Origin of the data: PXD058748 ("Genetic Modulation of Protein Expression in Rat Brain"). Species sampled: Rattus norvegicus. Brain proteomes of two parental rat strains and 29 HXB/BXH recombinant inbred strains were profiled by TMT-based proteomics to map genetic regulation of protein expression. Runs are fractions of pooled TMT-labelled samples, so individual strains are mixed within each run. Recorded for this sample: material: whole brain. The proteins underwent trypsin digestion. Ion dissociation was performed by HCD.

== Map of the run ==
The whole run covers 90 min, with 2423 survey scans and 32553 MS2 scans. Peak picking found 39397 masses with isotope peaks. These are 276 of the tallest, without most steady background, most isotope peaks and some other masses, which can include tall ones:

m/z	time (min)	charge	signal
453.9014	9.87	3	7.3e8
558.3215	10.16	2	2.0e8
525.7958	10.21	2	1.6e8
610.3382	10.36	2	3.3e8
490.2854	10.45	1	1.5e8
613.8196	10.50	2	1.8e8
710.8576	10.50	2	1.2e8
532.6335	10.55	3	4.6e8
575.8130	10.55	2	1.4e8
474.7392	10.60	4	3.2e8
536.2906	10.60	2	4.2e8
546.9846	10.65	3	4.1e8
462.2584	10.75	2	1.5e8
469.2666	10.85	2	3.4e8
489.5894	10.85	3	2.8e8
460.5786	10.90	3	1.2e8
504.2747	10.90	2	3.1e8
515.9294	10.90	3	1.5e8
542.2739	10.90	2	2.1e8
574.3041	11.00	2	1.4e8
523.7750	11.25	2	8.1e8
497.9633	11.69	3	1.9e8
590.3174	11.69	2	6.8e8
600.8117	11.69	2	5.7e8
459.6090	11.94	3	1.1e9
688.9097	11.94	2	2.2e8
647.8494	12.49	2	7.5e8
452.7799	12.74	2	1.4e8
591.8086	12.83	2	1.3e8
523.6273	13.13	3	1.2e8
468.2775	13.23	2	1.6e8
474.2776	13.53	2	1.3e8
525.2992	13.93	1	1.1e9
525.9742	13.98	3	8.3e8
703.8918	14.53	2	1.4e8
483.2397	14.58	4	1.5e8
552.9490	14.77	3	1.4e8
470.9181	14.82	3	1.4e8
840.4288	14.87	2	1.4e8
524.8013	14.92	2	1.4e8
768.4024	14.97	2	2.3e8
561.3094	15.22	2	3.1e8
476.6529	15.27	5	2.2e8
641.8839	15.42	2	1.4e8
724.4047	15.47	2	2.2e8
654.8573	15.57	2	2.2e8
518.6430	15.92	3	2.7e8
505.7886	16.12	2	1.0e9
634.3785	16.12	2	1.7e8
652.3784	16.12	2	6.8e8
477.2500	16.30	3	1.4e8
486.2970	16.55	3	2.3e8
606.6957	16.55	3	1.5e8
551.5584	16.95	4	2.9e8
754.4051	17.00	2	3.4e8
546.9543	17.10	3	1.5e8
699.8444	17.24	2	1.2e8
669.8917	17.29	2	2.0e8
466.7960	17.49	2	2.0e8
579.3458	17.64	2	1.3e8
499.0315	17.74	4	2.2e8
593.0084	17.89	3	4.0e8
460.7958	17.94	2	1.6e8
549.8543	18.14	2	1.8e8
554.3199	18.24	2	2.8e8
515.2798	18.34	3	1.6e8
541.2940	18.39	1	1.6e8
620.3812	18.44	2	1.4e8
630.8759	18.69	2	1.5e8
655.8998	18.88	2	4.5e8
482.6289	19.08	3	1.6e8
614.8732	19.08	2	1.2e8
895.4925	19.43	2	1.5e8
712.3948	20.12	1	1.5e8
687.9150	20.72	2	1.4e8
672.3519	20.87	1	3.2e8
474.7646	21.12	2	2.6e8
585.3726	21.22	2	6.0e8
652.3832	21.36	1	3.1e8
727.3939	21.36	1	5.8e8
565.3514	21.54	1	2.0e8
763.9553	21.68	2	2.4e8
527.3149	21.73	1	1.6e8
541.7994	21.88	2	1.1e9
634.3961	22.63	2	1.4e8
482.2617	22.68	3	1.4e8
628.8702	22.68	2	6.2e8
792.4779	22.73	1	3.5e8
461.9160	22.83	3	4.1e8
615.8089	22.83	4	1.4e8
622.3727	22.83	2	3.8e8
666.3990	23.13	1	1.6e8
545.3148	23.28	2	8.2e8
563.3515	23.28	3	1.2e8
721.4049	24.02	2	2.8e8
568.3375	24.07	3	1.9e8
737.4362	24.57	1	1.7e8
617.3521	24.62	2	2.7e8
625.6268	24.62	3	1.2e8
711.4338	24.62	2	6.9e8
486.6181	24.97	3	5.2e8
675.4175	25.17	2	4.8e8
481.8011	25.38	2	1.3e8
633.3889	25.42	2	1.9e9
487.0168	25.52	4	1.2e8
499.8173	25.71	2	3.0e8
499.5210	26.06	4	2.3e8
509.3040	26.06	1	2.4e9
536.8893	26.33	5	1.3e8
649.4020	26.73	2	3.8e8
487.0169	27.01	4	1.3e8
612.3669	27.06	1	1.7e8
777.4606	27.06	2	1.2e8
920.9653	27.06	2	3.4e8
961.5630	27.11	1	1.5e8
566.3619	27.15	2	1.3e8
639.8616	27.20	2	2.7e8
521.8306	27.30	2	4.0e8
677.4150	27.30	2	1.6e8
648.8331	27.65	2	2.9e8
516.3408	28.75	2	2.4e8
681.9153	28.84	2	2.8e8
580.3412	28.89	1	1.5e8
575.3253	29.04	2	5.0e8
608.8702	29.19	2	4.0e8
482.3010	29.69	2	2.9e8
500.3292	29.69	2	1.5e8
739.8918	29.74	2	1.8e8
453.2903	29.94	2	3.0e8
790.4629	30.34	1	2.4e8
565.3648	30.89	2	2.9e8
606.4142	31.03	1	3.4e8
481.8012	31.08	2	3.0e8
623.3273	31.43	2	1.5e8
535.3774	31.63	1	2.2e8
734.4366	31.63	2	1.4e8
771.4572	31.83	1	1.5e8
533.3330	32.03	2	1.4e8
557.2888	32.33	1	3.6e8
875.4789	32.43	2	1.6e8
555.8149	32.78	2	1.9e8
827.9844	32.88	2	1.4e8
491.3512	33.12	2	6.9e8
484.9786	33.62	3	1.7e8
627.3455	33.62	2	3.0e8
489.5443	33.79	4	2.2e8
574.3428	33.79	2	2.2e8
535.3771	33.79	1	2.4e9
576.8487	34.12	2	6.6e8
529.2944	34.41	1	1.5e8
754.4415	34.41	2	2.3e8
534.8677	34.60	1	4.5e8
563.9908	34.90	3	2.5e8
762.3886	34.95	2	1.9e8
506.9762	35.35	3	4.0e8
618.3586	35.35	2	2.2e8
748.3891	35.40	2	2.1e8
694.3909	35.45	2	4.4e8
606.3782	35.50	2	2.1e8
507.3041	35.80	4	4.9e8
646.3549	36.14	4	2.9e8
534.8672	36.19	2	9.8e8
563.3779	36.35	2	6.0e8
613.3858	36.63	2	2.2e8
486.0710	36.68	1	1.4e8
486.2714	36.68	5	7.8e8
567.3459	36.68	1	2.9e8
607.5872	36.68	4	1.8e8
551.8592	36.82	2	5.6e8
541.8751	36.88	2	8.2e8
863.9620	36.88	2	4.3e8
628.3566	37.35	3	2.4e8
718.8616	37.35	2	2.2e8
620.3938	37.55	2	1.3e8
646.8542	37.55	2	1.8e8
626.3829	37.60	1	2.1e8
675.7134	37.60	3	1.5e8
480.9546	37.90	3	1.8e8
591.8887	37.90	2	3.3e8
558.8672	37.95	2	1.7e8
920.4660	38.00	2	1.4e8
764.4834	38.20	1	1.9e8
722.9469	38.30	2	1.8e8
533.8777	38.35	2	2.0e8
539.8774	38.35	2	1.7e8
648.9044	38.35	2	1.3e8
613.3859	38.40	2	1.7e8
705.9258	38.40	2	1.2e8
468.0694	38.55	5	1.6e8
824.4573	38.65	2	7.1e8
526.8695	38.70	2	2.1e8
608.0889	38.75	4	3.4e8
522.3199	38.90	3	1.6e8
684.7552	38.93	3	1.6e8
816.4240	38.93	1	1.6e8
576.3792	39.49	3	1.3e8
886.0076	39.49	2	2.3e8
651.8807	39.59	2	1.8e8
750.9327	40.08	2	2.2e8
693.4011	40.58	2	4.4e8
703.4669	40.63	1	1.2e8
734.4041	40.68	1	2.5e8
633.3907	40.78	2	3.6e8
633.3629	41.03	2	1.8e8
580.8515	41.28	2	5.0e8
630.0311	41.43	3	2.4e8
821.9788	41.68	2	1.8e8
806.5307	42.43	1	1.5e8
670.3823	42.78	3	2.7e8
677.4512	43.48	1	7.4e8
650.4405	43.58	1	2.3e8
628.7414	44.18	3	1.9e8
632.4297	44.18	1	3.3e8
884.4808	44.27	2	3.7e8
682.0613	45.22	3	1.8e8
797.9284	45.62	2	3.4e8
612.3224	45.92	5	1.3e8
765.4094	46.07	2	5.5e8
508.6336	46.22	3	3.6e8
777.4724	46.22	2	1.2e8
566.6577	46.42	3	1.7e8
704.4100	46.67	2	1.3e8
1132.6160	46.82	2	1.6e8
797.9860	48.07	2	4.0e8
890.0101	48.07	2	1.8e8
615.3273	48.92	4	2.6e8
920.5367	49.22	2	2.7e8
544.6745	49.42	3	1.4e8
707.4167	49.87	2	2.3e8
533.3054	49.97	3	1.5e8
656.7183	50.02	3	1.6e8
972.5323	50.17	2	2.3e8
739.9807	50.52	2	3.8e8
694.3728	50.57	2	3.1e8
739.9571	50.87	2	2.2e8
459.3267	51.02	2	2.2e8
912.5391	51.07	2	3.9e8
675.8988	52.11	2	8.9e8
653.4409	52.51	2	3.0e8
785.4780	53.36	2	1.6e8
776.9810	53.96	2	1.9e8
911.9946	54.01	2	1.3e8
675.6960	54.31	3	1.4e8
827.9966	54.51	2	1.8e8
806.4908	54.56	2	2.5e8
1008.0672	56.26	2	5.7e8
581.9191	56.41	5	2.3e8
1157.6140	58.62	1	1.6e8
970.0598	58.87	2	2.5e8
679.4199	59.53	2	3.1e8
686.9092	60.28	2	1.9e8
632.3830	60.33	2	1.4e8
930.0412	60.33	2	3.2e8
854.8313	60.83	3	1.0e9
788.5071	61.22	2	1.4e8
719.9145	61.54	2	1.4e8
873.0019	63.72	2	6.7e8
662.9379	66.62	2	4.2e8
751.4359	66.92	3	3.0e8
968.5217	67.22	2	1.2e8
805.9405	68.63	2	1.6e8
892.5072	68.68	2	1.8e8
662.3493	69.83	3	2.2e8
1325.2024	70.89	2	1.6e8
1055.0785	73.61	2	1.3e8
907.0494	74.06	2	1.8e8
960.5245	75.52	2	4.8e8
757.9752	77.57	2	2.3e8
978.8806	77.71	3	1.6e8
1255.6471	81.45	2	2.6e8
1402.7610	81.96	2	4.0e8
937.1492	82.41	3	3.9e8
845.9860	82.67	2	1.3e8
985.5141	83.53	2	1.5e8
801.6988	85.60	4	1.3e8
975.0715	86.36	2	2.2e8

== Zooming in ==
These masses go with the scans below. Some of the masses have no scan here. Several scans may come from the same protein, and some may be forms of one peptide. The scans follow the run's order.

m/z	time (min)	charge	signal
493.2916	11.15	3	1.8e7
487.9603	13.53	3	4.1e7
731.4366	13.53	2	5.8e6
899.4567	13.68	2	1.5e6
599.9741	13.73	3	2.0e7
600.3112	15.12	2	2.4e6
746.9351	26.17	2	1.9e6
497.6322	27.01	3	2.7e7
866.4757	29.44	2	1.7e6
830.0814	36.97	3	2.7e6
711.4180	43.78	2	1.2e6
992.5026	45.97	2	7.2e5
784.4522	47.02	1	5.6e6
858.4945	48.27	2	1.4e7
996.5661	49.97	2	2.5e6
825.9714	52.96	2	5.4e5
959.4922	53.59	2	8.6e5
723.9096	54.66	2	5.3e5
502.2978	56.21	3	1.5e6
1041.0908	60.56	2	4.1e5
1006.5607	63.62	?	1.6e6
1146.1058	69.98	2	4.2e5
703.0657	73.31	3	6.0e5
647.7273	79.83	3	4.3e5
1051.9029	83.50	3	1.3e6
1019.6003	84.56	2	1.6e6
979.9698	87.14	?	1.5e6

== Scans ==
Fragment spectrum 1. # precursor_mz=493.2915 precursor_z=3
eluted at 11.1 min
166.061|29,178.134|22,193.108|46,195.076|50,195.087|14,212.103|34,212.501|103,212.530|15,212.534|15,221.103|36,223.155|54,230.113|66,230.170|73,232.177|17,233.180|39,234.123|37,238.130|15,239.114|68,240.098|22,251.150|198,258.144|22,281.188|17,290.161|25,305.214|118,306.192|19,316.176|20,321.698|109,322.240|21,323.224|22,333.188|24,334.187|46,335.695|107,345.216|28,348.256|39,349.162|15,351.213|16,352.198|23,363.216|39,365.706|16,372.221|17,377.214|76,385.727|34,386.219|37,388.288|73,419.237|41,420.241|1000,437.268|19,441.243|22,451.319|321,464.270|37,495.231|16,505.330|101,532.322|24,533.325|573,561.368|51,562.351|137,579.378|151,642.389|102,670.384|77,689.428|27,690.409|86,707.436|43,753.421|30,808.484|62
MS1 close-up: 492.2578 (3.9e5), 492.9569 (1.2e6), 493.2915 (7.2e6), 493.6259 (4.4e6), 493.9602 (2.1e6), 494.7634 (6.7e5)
Putative peptide: (tmtpro)-DLHTQQK(tmtpro)
Assignment confidence: 99%
Protein: Protein LZIC (Lzic, Q5PQN7)
Explained peaks: b1 420.24; b2 533.33; y1 451.32; int LH 251.15; y2 579.38; y2-NH3 562.35; tag ion 305.21; b3++ 335.70; a3 642.39; a2 505.33; y3-NH3 690.41; b3 670.38; b4-H2O++ 377.21; int HT 239.11; int TQ 230.11; y4 808.48; int LH-CO 223.16; y2-H2O 561.37; int LHT-H2O 334.19; y3 707.44; b4++ 386.22; y5-H2O++ 464.27; int HT-H2O 221.10; int TQ-H2O 212.10; b4-H2O 753.42; y3-H2O 689.43; int LHT 352.20; b5-H2O++ 441.24; int HTQQ 495.23

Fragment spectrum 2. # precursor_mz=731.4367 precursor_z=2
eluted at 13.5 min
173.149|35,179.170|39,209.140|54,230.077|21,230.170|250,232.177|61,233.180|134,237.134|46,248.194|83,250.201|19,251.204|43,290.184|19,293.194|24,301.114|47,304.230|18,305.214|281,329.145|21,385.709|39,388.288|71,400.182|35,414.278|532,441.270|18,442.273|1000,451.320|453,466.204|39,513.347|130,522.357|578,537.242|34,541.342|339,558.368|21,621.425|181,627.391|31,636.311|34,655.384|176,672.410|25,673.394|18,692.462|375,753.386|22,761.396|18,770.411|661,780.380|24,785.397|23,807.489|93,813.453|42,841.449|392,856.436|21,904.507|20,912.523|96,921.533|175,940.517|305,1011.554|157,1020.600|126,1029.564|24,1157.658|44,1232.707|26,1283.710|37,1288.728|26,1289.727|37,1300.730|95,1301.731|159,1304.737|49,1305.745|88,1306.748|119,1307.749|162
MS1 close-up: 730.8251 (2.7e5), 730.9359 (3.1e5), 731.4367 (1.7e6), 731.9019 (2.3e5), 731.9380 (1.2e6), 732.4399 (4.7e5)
Putative peptide: (tmtpro)-HVNDAVAK(tmtpro)
Assignment confidence: 99%
Protein: Succinate-semialdehyde dehydrogenase, mitochondrial (Aldh5a1, P51650)
Explained peaks: b1 442.27; b4 770.41; y2 522.36; a1 414.28; y1 451.32; b5 841.45; y4 692.46; b2 541.34; b6 940.52; tag ion 305.21; y3 621.43; b3 655.38; y6 921.53; b7 1011.55; a2 513.35; y7 1020.60; a6 912.52; y5 807.49; int NDA 301.11; a5 813.45; b4++ 385.71; int VNDA 400.18; a3 627.39; b4-NH3 753.39; int ND 230.08; int VND 329.15; y6-NH3 904.51

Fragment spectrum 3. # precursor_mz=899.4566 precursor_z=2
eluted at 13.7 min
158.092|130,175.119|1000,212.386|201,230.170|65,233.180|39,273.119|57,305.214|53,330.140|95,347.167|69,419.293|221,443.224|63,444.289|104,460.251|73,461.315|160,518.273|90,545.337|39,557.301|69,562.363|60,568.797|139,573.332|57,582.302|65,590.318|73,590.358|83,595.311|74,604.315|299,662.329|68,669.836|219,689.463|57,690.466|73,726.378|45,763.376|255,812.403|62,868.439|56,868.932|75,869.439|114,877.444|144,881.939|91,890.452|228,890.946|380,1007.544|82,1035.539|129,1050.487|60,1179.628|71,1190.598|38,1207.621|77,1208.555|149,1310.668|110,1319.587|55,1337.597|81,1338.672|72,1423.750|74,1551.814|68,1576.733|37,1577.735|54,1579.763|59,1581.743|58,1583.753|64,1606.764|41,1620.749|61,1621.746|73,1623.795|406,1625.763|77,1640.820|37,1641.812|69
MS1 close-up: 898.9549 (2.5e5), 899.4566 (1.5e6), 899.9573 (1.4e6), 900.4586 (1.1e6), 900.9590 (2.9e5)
Putative peptide: (tmtpro)-REGTGTETAMIGDR
Assignment confidence: 99%
Protein: Peptidyl-prolyl cis-trans isomerase FKBP4 (Fkbp4, Q9QVC8)
Explained peaks: y1 175.12; b13 1623.80; precursor-NH3++ 890.95; b9++ 604.32; y7 763.38; precursor-H2O++ 890.45; b10++ 669.84; b1 461.32; y12 1208.56; b8++ 568.80; y1-NH3 158.09; b7 1035.54; a10 1310.67; y3-NH3 330.14; b7++ 518.27; b2 590.36; a7 1007.54; y13 1337.60; b9 1207.62; b9-H2O++ 595.31; y4 460.25; b10 1338.67; a9 1179.63; y3 347.17; y6 662.33; y4-NH3 443.22; b13++ 812.40; y10 1050.49; a2 562.36; y2-NH3 273.12; b2-NH3 573.33; y13-H2O 1319.59; tag ion 305.21; b11++ 726.38; b13-NH3 1606.76; b9-NH3 1190.60

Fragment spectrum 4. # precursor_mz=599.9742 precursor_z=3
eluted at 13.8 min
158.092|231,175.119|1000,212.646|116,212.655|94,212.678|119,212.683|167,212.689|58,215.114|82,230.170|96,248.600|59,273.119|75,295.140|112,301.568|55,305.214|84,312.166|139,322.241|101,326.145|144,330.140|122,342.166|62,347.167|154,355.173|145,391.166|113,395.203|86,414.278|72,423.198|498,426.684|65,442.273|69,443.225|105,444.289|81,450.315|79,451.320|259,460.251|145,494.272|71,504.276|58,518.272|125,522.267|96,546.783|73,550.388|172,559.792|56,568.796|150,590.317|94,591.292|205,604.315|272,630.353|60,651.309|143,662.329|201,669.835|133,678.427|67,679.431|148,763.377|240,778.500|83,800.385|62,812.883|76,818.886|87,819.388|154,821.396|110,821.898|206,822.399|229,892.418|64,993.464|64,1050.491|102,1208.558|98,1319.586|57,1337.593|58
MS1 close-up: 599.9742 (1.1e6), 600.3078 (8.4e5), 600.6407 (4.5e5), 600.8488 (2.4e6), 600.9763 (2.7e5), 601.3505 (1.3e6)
Same neutral mass as scan 3, in a different charge state and at about the same time. Shared peaks include that scan's y1, y3, y4, y6, y7, y10, y12 and y13.
Putative peptide: (tmtpro)-REGTGTETAMIGDR
Assignment confidence: 99%
Protein: Peptidyl-prolyl cis-trans isomerase FKBP4 (Fkbp4, Q9QVC8)
Explained peaks: y1 175.12; b9++ 604.32; y7 763.38; y1-NH3 158.09; y5 591.29; y6 662.33; y3 347.17; b8++ 568.80; y4 460.25; b10++ 669.84; b7++ 518.27; y3-NH3 330.14; y4-NH3 443.23; y10 1050.49; y12 1208.56; tag ion 305.21; y2-NH3 273.12; y8 892.42; y9 993.46; b3-NH3 630.35; y13 1337.59; y13-H2O 1319.59; b8-H2O++ 559.79

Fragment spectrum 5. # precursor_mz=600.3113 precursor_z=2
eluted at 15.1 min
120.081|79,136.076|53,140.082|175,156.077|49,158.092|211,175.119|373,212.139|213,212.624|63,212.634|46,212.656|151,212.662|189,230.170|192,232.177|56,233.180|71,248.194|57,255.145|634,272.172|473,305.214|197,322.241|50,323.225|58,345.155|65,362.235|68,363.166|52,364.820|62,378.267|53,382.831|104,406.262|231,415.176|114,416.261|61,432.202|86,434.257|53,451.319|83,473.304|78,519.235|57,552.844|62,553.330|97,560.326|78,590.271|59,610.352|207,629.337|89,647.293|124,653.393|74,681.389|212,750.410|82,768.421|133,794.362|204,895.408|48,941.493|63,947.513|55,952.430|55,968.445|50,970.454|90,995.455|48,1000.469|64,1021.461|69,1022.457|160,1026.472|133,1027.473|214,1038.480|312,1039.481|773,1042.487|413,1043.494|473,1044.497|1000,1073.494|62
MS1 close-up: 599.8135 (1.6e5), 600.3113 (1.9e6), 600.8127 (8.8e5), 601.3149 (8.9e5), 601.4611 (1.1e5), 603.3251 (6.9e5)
Putative peptide: (tmtpro)-TFGASC(cam)PR
Assignment confidence: 99%
Protein: Tankyrase 1 binding protein 1 (Tnks1bp1, D3ZF26)
Explained peaks: y2-NH3 255.15; y2 272.17; y1 175.12; b1 406.26; b4 681.39; y1-NH3 158.09; b3 610.35; y7 794.36; tag ion 305.21; b5 768.42; y6 647.29; y3-NH3 415.18; b2 553.33; y3 432.20; b5-H2O 750.41; immonium F 120.08; a4 653.39; y5 590.27; y4 519.24; a1 378.27; int FGAS 363.17

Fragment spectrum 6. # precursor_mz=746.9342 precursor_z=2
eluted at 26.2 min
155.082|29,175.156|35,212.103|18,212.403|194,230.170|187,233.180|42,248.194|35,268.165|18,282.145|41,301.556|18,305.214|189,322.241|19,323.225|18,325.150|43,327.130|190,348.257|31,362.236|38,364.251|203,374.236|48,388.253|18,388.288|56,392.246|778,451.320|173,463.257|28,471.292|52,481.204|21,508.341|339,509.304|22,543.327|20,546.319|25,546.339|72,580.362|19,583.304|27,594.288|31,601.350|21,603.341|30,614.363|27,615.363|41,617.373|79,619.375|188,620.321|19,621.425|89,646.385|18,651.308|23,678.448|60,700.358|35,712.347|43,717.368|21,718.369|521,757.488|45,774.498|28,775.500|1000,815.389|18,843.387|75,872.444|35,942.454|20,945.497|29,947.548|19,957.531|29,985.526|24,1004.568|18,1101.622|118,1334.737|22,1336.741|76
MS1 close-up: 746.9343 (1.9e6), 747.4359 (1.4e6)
Putative peptide: (tmtpro)-SPGGDPGLGK(tmtpro)
Assignment confidence: 99%
Protein: Tankyrase 1 binding protein 1 (Tnks1bp1, D3ZF26)
Explained peaks: y5 775.50; b1 392.25; b5 718.37; y2 508.34; a1 364.25; int PGGD 327.13; tag ion 305.21; y1 451.32; y9 1101.62; y3 621.43; y4 678.45; b2-H2O 471.29; b7 872.44; b5-H2O 700.36; b4 603.34; int PG 155.08; a8 957.53; b3 546.32; b8 985.53; int PGGDPG 481.20; y7 947.55; y5++ 388.25; int PGG 212.10; int PGL 268.17; y8 1004.57

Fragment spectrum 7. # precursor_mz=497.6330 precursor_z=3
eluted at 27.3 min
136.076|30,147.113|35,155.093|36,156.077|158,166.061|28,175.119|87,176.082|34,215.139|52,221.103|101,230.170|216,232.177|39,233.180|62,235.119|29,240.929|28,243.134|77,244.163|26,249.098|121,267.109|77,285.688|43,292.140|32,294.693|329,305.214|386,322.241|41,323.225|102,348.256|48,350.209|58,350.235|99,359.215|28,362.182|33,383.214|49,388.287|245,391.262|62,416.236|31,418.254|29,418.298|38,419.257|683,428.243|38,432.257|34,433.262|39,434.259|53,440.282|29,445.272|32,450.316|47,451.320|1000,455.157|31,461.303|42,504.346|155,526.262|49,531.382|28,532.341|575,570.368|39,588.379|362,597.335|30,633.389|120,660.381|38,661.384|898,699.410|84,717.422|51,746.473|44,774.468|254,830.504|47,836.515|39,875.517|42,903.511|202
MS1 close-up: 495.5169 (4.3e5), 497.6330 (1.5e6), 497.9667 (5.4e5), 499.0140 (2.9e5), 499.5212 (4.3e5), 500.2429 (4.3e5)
Putative peptide: (tmtpro)-NLELEHK(tmtpro)
Assignment confidence: 98%
Protein: Coiled-coil domain containing 88C (Ccdc88c, A0A8I5ZTX2)
Explained peaks: y1 451.32; b3 661.38; b1 419.26; b2 532.34; tag ion 305.21; y2 588.38; y2++ 294.69; b4 774.47; b5 903.51; a2 504.35; int EH-H2O 249.10; a3 633.39; y3-H2O 699.41; int EH 267.11; int LE 243.13; a1 391.26; y3-H2O++ 350.21; int LE-CO 215.14; y3 717.42; y4 830.50; a4 746.47; a5 875.52; y2-H2O 570.37; y3++ 359.22

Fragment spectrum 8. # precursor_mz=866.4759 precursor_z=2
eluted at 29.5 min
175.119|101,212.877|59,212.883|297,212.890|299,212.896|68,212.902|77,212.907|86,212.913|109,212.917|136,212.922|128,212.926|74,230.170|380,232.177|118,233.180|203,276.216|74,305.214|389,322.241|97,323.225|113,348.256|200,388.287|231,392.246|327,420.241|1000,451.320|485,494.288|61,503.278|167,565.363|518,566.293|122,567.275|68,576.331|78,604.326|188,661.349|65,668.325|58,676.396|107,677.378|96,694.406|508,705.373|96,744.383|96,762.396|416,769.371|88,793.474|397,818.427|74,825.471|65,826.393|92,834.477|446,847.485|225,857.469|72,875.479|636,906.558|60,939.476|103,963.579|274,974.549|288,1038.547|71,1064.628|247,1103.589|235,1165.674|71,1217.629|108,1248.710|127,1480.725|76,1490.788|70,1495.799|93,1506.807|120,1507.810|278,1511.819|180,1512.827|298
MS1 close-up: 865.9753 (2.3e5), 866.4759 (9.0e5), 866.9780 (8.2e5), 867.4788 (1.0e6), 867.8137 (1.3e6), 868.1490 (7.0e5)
Putative peptide: (tmtpro)-DM(ox)TTGIVENK(tmtpro)
Assignment confidence: 99%
Protein: Guanine nucleotide-binding protein G(z) subunit alpha (Gnaz, P19627)
Explained peaks: b1 420.24; b6-CH4SO 875.48; y2 565.36; y3 694.41; y1 451.32; precursor-CH4SO++ 834.48; b5-CH4SO 762.40; y4 793.47; tag ion 305.21; a1 392.25; b7-CH4SO 974.55; y6 963.58; y7 1064.63; b8-CH4SO 1103.59; b3-CH4SO 604.33; b2-CH4SO 503.28; y9-CH4SO 1248.71; b9-CH4SO 1217.63; y3-H2O 676.40; b6 939.48; y3-NH3 677.38; b4-CH4SO 705.37; b5 826.39; b4 769.37; precursor-H2O++ 857.47; y8 1165.67; b7 1038.55; b2 567.28; y5 906.56; b3 668.33

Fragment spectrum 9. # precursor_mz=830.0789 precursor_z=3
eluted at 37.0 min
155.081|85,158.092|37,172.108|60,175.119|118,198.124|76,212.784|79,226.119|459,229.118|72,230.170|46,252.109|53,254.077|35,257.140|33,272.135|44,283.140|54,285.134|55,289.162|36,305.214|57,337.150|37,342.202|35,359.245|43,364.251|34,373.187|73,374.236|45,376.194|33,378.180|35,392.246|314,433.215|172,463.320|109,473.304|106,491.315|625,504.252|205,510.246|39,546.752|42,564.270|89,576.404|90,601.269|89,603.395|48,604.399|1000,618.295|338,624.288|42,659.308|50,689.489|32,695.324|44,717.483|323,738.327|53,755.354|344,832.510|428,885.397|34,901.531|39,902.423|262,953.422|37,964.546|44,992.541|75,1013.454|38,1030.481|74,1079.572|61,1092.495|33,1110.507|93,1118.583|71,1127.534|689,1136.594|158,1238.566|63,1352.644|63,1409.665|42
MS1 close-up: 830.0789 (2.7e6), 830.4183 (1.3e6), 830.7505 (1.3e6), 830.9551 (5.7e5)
Putative peptide: (tmtpro)-SVIIDC(cam)SGPQPQFHNAGSNR
Assignment confidence: 99%
Protein: Similar to human chromosome 17 open reading frame 75 (C10h17orf75, D3ZEJ9)
Explained peaks: b3 604.40; y10 1127.53; b2 491.32; int PQ 226.12; b5 832.51; y7 755.35; y6 618.30; b4 717.48; b1 392.25; y8 902.42; y5 504.25; y4 433.22; b8 1136.59; y1 175.12; a2 463.32; b2-H2O 473.30; y10-NH3 1110.51; a3 576.40; y6-NH3 601.27; y10++ 564.27; int GP 155.08; int PQ-CO 198.12; b6 992.54; y9 1030.48; int PQF 373.19; int ID 229.12; b8-H2O 1118.58; y12 1352.64; y11-NH3 1238.57; b7 1079.57; tag ion 305.21; int FH 285.13; int GPQ 283.14; y7-NH3 738.33; int HN 252.11; int PQFHNA 695.32; a6 964.55; y2-NH3 272.14; int PQFHN 624.29; y13 1409.67; int PQFH 510.25; y9-NH3 1013.45; y1-NH3 158.09; y2 289.16; int IID 342.20; y7++ 378.18; a1 364.25; y8-NH3 885.40; int FH-CO 257.14; y3 376.19; a4 689.49

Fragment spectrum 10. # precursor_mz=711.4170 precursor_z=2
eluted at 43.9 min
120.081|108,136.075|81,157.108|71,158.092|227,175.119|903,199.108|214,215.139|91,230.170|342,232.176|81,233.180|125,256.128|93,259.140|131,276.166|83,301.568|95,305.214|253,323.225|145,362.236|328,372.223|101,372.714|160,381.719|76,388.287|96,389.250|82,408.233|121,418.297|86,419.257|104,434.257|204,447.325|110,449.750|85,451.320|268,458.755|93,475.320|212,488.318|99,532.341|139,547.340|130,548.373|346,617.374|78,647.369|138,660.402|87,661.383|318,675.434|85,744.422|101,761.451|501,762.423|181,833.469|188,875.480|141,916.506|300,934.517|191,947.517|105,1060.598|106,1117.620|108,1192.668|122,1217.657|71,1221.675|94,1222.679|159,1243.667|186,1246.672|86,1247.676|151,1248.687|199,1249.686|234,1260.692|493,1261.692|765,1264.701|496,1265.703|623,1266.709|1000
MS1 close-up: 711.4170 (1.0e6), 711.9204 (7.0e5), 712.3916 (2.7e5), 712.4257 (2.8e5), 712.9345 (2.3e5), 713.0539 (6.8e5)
Putative peptide: (tmtpro)-GLGETATVLTR
Assignment confidence: 99%
Protein: DDB1 and CUL4 associated factor 1 (Dcaf1, A0ABK0LL35)
Explained peaks: y1 175.12; y7 761.45; b1 362.24; b4 661.38; b7-H2O 916.51; tag ion 305.21; y1-NH3 158.09; b2 475.32; b7 934.52; b6 833.47; b5 762.42; y7-NH3++ 372.71; b3 532.34; y2-NH3 259.14; a2 447.33; y10 1060.60; y9 947.52; b5-H2O 744.42; y3-NH3 372.22; y4 488.32; y6 660.40; y2 276.17; y3 389.25; y1-H2O 157.11

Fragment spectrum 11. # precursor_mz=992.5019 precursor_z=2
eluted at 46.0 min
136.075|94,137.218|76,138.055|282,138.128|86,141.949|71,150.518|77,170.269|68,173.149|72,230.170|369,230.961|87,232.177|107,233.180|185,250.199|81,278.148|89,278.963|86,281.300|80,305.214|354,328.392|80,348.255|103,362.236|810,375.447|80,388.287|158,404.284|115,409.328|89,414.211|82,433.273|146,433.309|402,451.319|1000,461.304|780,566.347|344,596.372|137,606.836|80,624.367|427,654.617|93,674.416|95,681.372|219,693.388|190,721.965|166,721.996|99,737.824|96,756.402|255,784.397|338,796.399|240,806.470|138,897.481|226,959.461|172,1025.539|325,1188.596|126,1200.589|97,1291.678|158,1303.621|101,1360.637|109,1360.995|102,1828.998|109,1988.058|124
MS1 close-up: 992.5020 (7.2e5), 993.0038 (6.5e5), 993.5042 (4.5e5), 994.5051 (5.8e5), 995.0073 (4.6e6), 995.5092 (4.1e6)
Putative peptide: (tmtpro)-GVYC(cam)LQYDDDK(tmtpro)
Assignment confidence: 99%
Protein: F-box and WD repeat domain containing 11 (Fbxw11, A0A8I6GIW9)
Explained peaks: y1 451.32; b1 362.24; b2 461.30; b3 624.37; a2 433.31; tag ion 305.21; y2 566.35; b4 784.40; b6 1025.54; a4 756.40; y4 796.40; b5 897.48; y3 681.37; y5 959.46; a3 596.37; b7 1188.60; y8 1360.64; b8 1303.62; immonium Y 136.08

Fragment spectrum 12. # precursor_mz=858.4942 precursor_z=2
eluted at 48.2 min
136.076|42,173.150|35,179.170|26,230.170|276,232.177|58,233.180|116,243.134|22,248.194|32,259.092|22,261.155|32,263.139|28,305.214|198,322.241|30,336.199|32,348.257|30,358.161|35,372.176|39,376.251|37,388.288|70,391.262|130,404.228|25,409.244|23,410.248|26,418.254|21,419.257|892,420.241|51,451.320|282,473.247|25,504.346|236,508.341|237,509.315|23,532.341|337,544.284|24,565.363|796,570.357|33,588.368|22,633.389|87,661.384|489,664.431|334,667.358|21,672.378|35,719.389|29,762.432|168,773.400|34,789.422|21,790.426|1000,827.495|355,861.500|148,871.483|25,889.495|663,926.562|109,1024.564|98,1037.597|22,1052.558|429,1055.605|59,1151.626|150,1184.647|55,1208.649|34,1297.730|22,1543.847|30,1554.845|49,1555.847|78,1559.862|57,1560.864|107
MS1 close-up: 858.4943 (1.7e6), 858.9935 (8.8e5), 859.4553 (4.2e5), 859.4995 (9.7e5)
Putative peptide: (tmtpro)-NIEEVYVGGK(tmtpro)
Assignment confidence: 99%
Protein: Guanine deaminase (Gda, F7E134)
Explained peaks: b4 790.43; b1 419.26; y3 565.36; b5 889.50; b3 661.38; b6 1052.56; y5 827.50; b2 532.34; y4 664.43; y1 451.32; y2 508.34; a2 504.35; tag ion 305.21; a4 762.43; b7 1151.63; a5 861.50; a1 391.26; y6 926.56; a6 1024.56; a3 633.39; y7 1055.61; y8 1184.65; immonium Y 136.08; int IEE 372.18; int EEV 358.16; b8 1208.65; b4-NH3 773.40; int VY 263.14; b5-H2O 871.48; int EE 259.09; y9 1297.73; y7-H2O 1037.60; int IE 243.13

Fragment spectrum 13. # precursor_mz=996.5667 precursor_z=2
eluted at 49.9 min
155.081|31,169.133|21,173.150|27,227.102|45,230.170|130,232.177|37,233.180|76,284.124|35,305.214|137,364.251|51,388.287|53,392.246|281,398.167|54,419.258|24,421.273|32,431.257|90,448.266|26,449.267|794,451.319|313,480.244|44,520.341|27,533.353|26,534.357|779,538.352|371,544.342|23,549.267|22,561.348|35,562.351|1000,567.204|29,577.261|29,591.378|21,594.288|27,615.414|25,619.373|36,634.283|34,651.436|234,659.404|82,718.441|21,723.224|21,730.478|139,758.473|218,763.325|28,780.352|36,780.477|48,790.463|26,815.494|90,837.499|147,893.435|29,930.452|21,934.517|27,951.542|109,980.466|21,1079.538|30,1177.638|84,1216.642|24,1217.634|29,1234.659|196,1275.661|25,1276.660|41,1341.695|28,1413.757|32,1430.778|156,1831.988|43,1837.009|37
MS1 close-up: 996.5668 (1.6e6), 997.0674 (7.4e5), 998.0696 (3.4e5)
Putative peptide: (tmtpro)-SGLPVGPENGELSK(tmtpro)
Assignment confidence: 99%
Protein: Signal recognition particle receptor subunit alpha (Srpra, Q3KRC3)
Explained peaks: b3 562.35; b2 449.27; a3 534.36; y2 538.35; y1 451.32; b1 392.25; y3 651.44; b5 758.47; y9 1234.66; y11 1430.78; y5 837.50; a5 730.48; tag ion 305.21; y6 951.54; b2-H2O 431.26; b6 815.49; y8 1177.64; b4 659.40; int GPEN 398.17; a1 364.25; y4 780.48; int PE 227.10; int PVGPE 480.24; int GPE 284.12; a2 421.27; y11-NH3 1413.76; int GP 155.08; y9-NH3 1217.63; b11 1341.70; int PVGPEN 594.29; y6-NH3 934.52; y2-H2O 520.34; y9-H2O 1216.64; b3-H2O 544.34

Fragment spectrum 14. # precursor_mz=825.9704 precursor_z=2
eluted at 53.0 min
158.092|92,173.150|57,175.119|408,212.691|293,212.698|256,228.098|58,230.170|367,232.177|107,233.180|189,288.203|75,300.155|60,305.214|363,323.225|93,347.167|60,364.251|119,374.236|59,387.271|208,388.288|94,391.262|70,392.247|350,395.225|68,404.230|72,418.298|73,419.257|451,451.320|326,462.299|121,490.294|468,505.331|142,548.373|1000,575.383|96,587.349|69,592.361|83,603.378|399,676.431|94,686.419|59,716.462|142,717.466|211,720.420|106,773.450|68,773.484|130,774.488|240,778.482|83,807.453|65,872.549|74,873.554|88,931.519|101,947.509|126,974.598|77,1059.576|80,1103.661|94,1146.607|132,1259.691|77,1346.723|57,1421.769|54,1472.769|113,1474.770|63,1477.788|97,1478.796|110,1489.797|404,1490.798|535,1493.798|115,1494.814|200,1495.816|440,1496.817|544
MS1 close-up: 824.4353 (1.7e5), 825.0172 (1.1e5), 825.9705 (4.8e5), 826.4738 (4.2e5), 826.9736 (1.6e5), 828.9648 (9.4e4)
Putative peptide: (tmtpro)-SLSQSASVAEVLR
Assignment confidence: 99%
Protein: Thyroid hormone receptor interactor 11 (Trip11, A0A8I5ZKA2)
Explained peaks: y1 175.12; tag ion 305.21; b1 392.25; y3 387.27; b2 505.33; y11 1146.61; b7-H2O 947.51; a1 364.25; b4 720.42; y9 931.52; y1-NH3 158.09; b3 592.36; y10 1059.58; y12 1259.69; y2 288.20; y5 587.35; y7 773.45; b5 807.45; int VAE 300.16; y6 686.42
Another precursor seems to contribute: (tmtpro)-NALLGVTGAPK(tmtpro)/2 at m/z 825.02, with y1 451.32; b2 490.29; y2 548.37; b3 603.38; y4 676.43; b4 716.46; b5 773.48; b6 872.55

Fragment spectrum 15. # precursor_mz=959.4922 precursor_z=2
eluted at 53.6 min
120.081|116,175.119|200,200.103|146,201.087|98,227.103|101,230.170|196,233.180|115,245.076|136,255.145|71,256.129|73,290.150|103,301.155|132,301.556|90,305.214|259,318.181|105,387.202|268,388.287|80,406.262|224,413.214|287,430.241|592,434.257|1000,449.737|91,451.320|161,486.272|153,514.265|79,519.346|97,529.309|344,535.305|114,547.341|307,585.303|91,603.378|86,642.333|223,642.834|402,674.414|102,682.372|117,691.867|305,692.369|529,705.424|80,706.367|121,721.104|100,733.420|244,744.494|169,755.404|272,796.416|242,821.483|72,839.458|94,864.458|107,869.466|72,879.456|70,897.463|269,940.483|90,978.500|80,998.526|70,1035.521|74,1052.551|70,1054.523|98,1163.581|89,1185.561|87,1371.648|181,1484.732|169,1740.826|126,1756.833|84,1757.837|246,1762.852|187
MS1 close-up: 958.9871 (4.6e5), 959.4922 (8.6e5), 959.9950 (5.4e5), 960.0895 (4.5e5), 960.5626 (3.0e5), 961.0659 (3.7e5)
Putative peptide: (tmtpro)-EIWMNGQPEVPGTR
Assignment confidence: 99%
Protein: Eva-1 homolog A, regulator of programmed cell death (Eva1a, A0A8I6GHW1)
Explained peaks: b1 434.26; y4 430.24; y5 529.31; b2 547.34; y4-NH3 413.21; y7 755.40; tag ion 305.21; b3 733.42; a1 406.26; y1 175.12; y12 1371.65; y13 1484.73; b4 864.46; int PE 227.10; y10 1054.52; a2 519.35; y9 940.48; b7 1163.58; y11 1185.56; b5 978.50; a3 705.42; b6 1035.52; int PGT 256.13

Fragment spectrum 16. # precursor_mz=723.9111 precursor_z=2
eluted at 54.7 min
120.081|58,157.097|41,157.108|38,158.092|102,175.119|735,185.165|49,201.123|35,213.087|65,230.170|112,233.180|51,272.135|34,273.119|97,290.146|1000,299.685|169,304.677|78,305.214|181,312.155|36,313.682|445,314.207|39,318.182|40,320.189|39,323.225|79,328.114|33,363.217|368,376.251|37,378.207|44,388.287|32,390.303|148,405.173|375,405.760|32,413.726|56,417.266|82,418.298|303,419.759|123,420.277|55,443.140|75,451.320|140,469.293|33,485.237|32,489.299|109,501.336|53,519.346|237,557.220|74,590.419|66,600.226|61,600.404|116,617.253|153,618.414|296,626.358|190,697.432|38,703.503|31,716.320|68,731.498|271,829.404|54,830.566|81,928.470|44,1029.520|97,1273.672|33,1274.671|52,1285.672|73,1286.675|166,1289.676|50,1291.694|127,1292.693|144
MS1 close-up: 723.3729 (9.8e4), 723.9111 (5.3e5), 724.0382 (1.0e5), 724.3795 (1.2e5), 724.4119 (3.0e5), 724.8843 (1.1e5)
Putative peptide: (tmtpro)-LTVIVPDDDR
Assignment confidence: 99%
Protein: Transmembrane protein 248 (Tmem248, Q6AY76)
Explained peaks: y2 290.15; y1 175.12; y3 405.17; b1 418.30; b3 618.41; b4 731.50; b2 519.35; tag ion 305.21; y5 617.25; a1 390.30; b3-H2O 600.40; y1-NH3 158.09; y2-NH3 273.12; y9 1029.52; b5 830.57; int PDDD 443.14; y6 716.32; a3 590.42; int PD 213.09; y5-NH3 600.23; y7 829.40; b2-H2O 501.34; y8 928.47; int TVI 314.21; y1-H2O 157.11; int VPD 312.16; int TV 201.12; y2-H2O 272.14; int PDD 328.11; a4 703.50

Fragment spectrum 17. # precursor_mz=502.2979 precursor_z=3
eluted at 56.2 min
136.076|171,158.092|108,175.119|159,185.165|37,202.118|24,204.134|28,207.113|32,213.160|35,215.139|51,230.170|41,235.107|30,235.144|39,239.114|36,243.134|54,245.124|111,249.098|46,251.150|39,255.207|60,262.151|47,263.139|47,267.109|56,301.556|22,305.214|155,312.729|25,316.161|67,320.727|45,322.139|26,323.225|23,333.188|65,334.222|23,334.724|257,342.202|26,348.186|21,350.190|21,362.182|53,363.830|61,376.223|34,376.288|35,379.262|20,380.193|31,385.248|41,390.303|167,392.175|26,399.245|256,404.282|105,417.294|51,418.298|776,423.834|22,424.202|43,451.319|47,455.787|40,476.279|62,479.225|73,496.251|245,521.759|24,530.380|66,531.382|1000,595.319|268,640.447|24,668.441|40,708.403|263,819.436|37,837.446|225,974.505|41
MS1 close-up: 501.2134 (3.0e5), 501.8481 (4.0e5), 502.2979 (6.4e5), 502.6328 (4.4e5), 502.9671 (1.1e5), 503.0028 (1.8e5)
Putative peptide: (tmtpro)-LLHELVYASR
Assignment confidence: 99%
Protein: Trafficking protein particle complex subunit 9 (Trappc9, E9PU02)
Explained peaks: b2 531.38; b1 418.30; y5 595.32; y6 708.40; b3++ 334.72; b4++ 399.25; y4 496.25; y7 837.45; immonium Y 136.08; a1 390.30; y1 175.12; tag ion 305.21; y2-NH3 245.12; y1-NH3 158.09; y4-NH3 479.23; y3-NH3 316.16; y3 333.19; int HE 267.11; int EL 243.13; int LHE-H2O 362.18; int EL-CO 215.14; y2 262.15; int VY 263.14; int HE-H2O 249.10; y8 974.51; b5++ 455.79; b3 668.44; int VY-CO 235.14; int LH 251.15; int LV-CO 185.17; y7-H2O 819.44; int HE-CO 239.11; int LV 213.16; int LVY 376.22; int YA-CO 207.11; int LHE 380.19; int YA 235.11; int ELV 342.20; int YAS 322.14; a3 640.45

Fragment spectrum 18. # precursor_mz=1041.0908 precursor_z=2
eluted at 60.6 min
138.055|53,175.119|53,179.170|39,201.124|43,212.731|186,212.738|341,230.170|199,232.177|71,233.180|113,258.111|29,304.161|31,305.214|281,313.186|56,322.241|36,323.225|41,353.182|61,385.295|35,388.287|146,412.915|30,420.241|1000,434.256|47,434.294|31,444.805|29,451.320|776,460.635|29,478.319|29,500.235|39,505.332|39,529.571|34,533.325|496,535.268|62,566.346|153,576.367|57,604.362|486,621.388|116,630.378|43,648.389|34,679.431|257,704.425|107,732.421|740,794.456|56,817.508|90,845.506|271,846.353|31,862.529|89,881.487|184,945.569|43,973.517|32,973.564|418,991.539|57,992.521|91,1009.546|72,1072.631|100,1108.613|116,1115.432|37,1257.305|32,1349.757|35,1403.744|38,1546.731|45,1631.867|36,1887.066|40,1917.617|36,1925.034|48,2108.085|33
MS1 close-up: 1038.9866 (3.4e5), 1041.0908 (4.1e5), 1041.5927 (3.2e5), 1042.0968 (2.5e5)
Putative peptide: (tmtpro)-DLAQLQVQSDLDK(tmtpro)
Assignment confidence: 99%
Protein: Ciliary rootlet coiled-coil, rootletin (Crocc, A0A8I5ZN13)
Explained peaks: b1 420.24; y1 451.32; b4 732.42; b2 533.33; b3 604.36; b6 973.56; tag ion 305.21; b5 845.51; y3 679.43; y5 881.49; y2 566.35; y7 1108.61; a4 704.43; b7 1072.63; y6-NH3 992.52; a5 817.51; y6 1009.55; y6-H2O 991.54; a3 576.37; y4 794.46; int LAQ 313.19; a6 945.57; a2 505.33; y9 1349.76; y1-NH3 434.29

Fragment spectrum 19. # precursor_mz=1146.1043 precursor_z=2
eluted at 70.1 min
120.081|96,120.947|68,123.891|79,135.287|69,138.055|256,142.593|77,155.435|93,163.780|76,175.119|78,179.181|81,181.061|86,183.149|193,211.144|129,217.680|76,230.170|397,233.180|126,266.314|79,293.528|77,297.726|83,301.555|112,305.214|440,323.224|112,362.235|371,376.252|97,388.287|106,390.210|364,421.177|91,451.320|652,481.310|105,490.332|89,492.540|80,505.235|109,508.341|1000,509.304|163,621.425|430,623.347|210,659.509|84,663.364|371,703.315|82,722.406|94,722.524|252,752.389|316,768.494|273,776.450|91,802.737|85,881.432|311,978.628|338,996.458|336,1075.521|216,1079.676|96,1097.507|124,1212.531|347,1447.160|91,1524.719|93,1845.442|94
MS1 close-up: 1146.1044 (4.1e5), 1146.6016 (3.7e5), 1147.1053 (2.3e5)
Putative peptide: (tmtpro)-GFNEEDTDTPLFIGK(tmtpro)
Assignment confidence: 99%
Protein: Structural maintenance of chromosomes flexible hinge domain containing 1 (Smchd1, A0A8I6GAU4)
Explained peaks: y2 508.34; y1 451.32; tag ion 305.21; y3 621.43; b1 362.24; b8 1212.53; y6 978.63; b6 996.46; b4 752.39; b5 881.43; y4 768.49; b3 623.35; int PL-CO 183.15; b2 509.30; int PL 211.14; b7 1097.51; a2 481.31; immonium F 120.08; y7 1079.68; y2-H2O 490.33

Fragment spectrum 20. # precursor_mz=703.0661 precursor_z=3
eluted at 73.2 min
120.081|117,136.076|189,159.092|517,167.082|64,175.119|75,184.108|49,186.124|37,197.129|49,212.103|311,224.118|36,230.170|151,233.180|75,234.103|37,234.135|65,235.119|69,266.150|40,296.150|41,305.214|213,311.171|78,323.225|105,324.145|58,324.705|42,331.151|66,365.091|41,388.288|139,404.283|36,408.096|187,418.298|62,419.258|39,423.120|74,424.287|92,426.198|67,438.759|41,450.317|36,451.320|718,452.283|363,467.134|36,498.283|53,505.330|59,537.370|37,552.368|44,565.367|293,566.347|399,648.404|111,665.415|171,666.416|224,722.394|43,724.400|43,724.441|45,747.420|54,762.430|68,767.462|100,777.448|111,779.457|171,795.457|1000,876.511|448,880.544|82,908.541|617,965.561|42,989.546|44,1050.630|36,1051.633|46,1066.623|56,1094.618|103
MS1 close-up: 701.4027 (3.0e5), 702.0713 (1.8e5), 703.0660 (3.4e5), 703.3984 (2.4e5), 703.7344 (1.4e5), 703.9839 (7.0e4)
Putative peptide: (tmtpro)-FITEIWHPNVDK(tmtpro)
Assignment confidence: 99%
Protein: Ubiquitin-conjugating enzyme E2 G1 (Ube2g1, P62255)
Explained peaks: b4 795.46; y1 451.32; b5 908.54; immonium W 159.09; y5 876.51; y2 566.35; b1 452.28; int PN 212.10; b2 565.37; b3 666.42; tag ion 305.21; y4 779.46; y3 665.42; immonium F 120.08; b4-H2O 777.45; b3-H2O 648.40; b6 1094.62; a4 767.46; a1 424.29; a5 880.54; int PNV 311.17; int HP 235.12; y4-NH3 762.43; int PNVD 426.20; int WH 324.15; a6 1066.62; y6-H2O++ 498.28; int PN-CO 184.11; y5++ 438.76; int WH-CO 296.15; a2 537.37

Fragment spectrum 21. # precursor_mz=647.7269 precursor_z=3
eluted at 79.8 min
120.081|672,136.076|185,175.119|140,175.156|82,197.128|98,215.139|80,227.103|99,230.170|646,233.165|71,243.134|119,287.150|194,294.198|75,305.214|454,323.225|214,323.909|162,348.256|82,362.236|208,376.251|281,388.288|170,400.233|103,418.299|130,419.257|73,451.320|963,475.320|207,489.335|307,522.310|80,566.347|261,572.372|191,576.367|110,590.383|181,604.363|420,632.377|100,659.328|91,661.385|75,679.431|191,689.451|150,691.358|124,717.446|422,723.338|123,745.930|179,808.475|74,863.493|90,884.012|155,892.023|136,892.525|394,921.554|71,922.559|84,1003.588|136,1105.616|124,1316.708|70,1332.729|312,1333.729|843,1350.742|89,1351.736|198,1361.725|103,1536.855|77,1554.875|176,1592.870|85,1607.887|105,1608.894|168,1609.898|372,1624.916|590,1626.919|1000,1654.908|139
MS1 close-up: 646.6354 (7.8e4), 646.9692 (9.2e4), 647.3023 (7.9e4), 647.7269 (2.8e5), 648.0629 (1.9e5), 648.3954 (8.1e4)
Putative peptide: (tmtpro)-GLELFRLELDK(tmtpro)
Assignment confidence: 99%
Protein: Similar to human chromosome 17 open reading frame 75 (C10h17orf75, D3ZEJ9)
Explained peaks: y1 451.32; immonium F 120.08; tag ion 305.21; b4 717.45; b3 604.36; y2 566.35; b1 362.24; b2 475.32; y3 679.43; b10++ 745.93; a4 689.45; b6-NH3 1003.59; a3 576.37; y4 808.48; y5 921.55

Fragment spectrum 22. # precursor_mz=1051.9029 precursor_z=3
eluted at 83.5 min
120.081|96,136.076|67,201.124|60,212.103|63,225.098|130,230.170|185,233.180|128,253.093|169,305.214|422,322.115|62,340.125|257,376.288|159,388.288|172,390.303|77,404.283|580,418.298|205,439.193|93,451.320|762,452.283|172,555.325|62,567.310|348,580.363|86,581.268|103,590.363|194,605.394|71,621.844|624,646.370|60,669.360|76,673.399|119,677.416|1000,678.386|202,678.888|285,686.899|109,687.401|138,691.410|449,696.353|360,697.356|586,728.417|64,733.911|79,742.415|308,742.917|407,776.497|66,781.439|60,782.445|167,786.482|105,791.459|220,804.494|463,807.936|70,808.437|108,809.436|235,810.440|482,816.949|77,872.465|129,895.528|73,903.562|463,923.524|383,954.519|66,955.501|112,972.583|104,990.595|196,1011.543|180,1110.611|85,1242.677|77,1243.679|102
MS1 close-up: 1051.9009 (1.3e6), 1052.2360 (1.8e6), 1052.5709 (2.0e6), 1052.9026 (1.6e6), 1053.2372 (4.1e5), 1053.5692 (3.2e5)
Putative peptide: (tmtpro)-VWTIVSHDLQMQTTVVGYNPEK(tmtpro)
Assignment confidence: 99%
Protein: Contactin associated protein 2 (Cntnap2, A0A8I6GH02)
Explained peaks: y3 677.42; y1 451.32; b8++ 621.84; b1 404.28; b5 903.56; b4 804.49; b3 691.41; tag ion 305.21; b10++ isotope 742.92; b10++ 742.42; b9++ isotope 678.89; int SHD 340.13; y4 791.46; b9++ 678.39; b6 990.60; b2 590.36; y6 1011.54; int HD 253.09; a1 376.29; int SH 225.10; b3-H2O 673.40; b11++ isotope 808.44; b4-H2O 786.48; b6-H2O 972.58; b8 isotope 1243.68; int VSHD 439.19; y2 580.36; y7 1110.61; b8 1242.68; b11++ 807.94; immonium Y 136.08; y5 954.52; a4 776.50; int NP 212.10; int SHD-H2O 322.12; b7-H2O++ 555.33; int TV 201.12

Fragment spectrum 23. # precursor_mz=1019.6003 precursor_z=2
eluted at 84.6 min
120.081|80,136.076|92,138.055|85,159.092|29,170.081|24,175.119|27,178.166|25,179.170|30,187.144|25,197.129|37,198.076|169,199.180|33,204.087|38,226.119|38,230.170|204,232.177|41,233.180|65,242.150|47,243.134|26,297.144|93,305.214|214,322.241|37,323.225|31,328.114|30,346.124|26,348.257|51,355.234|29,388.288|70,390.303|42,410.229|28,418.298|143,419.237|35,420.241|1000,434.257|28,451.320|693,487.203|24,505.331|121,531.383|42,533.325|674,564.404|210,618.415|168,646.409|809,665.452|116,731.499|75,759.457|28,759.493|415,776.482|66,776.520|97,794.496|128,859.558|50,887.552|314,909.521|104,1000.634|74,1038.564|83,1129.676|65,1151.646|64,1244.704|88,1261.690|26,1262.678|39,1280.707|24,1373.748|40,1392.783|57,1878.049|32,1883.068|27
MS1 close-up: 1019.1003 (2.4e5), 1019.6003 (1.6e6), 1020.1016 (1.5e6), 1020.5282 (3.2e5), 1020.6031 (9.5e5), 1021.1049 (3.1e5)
Putative peptide: (tmtpro)-DLLLQLEDETLK(tmtpro)
Assignment confidence: 99%
Protein: Amyloid beta precursor protein binding family B member 1 (Apbb1, P46933)
Explained peaks: b1 420.24; b3 646.41; y1 451.32; b2 533.33; b4 759.49; b5 887.55; tag ion 305.21; y2 564.40; a3 618.42; y4 794.50; a2 505.33; y3 665.45; y5 909.52; b8 1244.70; y6 1038.56; a4 731.50; b6 1000.63; y4-H2O 776.48; b7 1129.68; y7 1151.65; y9 1392.78; a5 859.56; int LQ 242.15; b9 1373.75; y8-NH3 1262.68; int DET-H2O 328.11; int LLQ 355.23; int LE 243.13; int DET 346.12; y8-H2O 1261.69; int LEDE 487.20

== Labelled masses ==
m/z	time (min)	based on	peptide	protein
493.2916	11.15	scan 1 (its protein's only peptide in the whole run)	(tmtpro)-DLHTQQK(tmtpro)	Lzic (rests on one peptide)
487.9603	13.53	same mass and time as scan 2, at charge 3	(tmtpro)-HVNDAVAK(tmtpro)	Aldh5a1
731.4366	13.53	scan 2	(tmtpro)-HVNDAVAK(tmtpro)	Aldh5a1
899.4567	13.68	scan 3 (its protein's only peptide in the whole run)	(tmtpro)-REGTGTETAMIGDR	Fkbp4 (rests on one peptide)
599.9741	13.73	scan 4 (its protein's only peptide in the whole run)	(tmtpro)-REGTGTETAMIGDR	Fkbp4 (rests on one peptide)
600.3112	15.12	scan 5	(tmtpro)-TFGASC(cam)PR	Tnks1bp1
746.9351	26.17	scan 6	(tmtpro)-SPGGDPGLGK(tmtpro)	Tnks1bp1
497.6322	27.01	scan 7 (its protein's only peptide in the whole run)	(tmtpro)-NLELEHK(tmtpro)	Ccdc88c (rests on one peptide)
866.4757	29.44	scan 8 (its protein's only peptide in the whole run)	(tmtpro)-DM(ox)TTGIVENK(tmtpro)	Gnaz (rests on one peptide)
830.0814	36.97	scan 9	(tmtpro)-SVIIDC(cam)SGPQPQFHNAGSNR	C10h17orf75
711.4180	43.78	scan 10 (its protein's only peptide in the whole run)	(tmtpro)-GLGETATVLTR	Dcaf1 (rests on one peptide)
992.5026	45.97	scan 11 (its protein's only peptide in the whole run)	(tmtpro)-GVYC(cam)LQYDDDK(tmtpro)	Fbxw11 (rests on one peptide)
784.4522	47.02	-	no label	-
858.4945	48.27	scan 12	(tmtpro)-NIEEVYVGGK(tmtpro)	Gda
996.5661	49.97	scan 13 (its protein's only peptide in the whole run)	(tmtpro)-SGLPVGPENGELSK(tmtpro)	Srpra (rests on one peptide)
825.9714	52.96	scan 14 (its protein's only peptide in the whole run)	(tmtpro)-SLSQSASVAEVLR	Trip11 (rests on one peptide)
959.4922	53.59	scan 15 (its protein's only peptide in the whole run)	(tmtpro)-EIWMNGQPEVPGTR	Eva1a (rests on one peptide)
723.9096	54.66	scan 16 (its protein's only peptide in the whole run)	(tmtpro)-LTVIVPDDDR	Tmem248 (rests on one peptide)
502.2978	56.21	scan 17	(tmtpro)-LLHELVYASR	Trappc9
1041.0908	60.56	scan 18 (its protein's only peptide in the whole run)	(tmtpro)-DLAQLQVQSDLDK(tmtpro)	Crocc (rests on one peptide)
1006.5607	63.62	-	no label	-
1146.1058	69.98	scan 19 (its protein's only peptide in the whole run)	(tmtpro)-GFNEEDTDTPLFIGK(tmtpro)	Smchd1 (rests on one peptide)
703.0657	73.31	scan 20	(tmtpro)-FITEIWHPNVDK(tmtpro)	Ube2g1
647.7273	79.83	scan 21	(tmtpro)-GLELFRLELDK(tmtpro)	C10h17orf75
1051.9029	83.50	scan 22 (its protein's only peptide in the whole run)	(tmtpro)-VWTIVSHDLQMQTTVVGYNPEK(tmtpro)	Cntnap2 (rests on one peptide)
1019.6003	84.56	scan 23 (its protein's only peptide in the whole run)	(tmtpro)-DLLLQLEDETLK(tmtpro)	Apbb1 (rests on one peptide)
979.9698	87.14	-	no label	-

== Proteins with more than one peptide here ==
- Scans 5 and 6: 2 peptides of Tankyrase 1 binding protein 1 (Tnks1bp1, D3ZF26). These scans cover residues 196-203 and 757-766 of its 1705 residues.
- Scans 9 and 21: 2 peptides of Similar to human chromosome 17 open reading frame 75 (C10h17orf75, D3ZEJ9). These scans cover residues 272-282 and 386-405 of its 504 residues.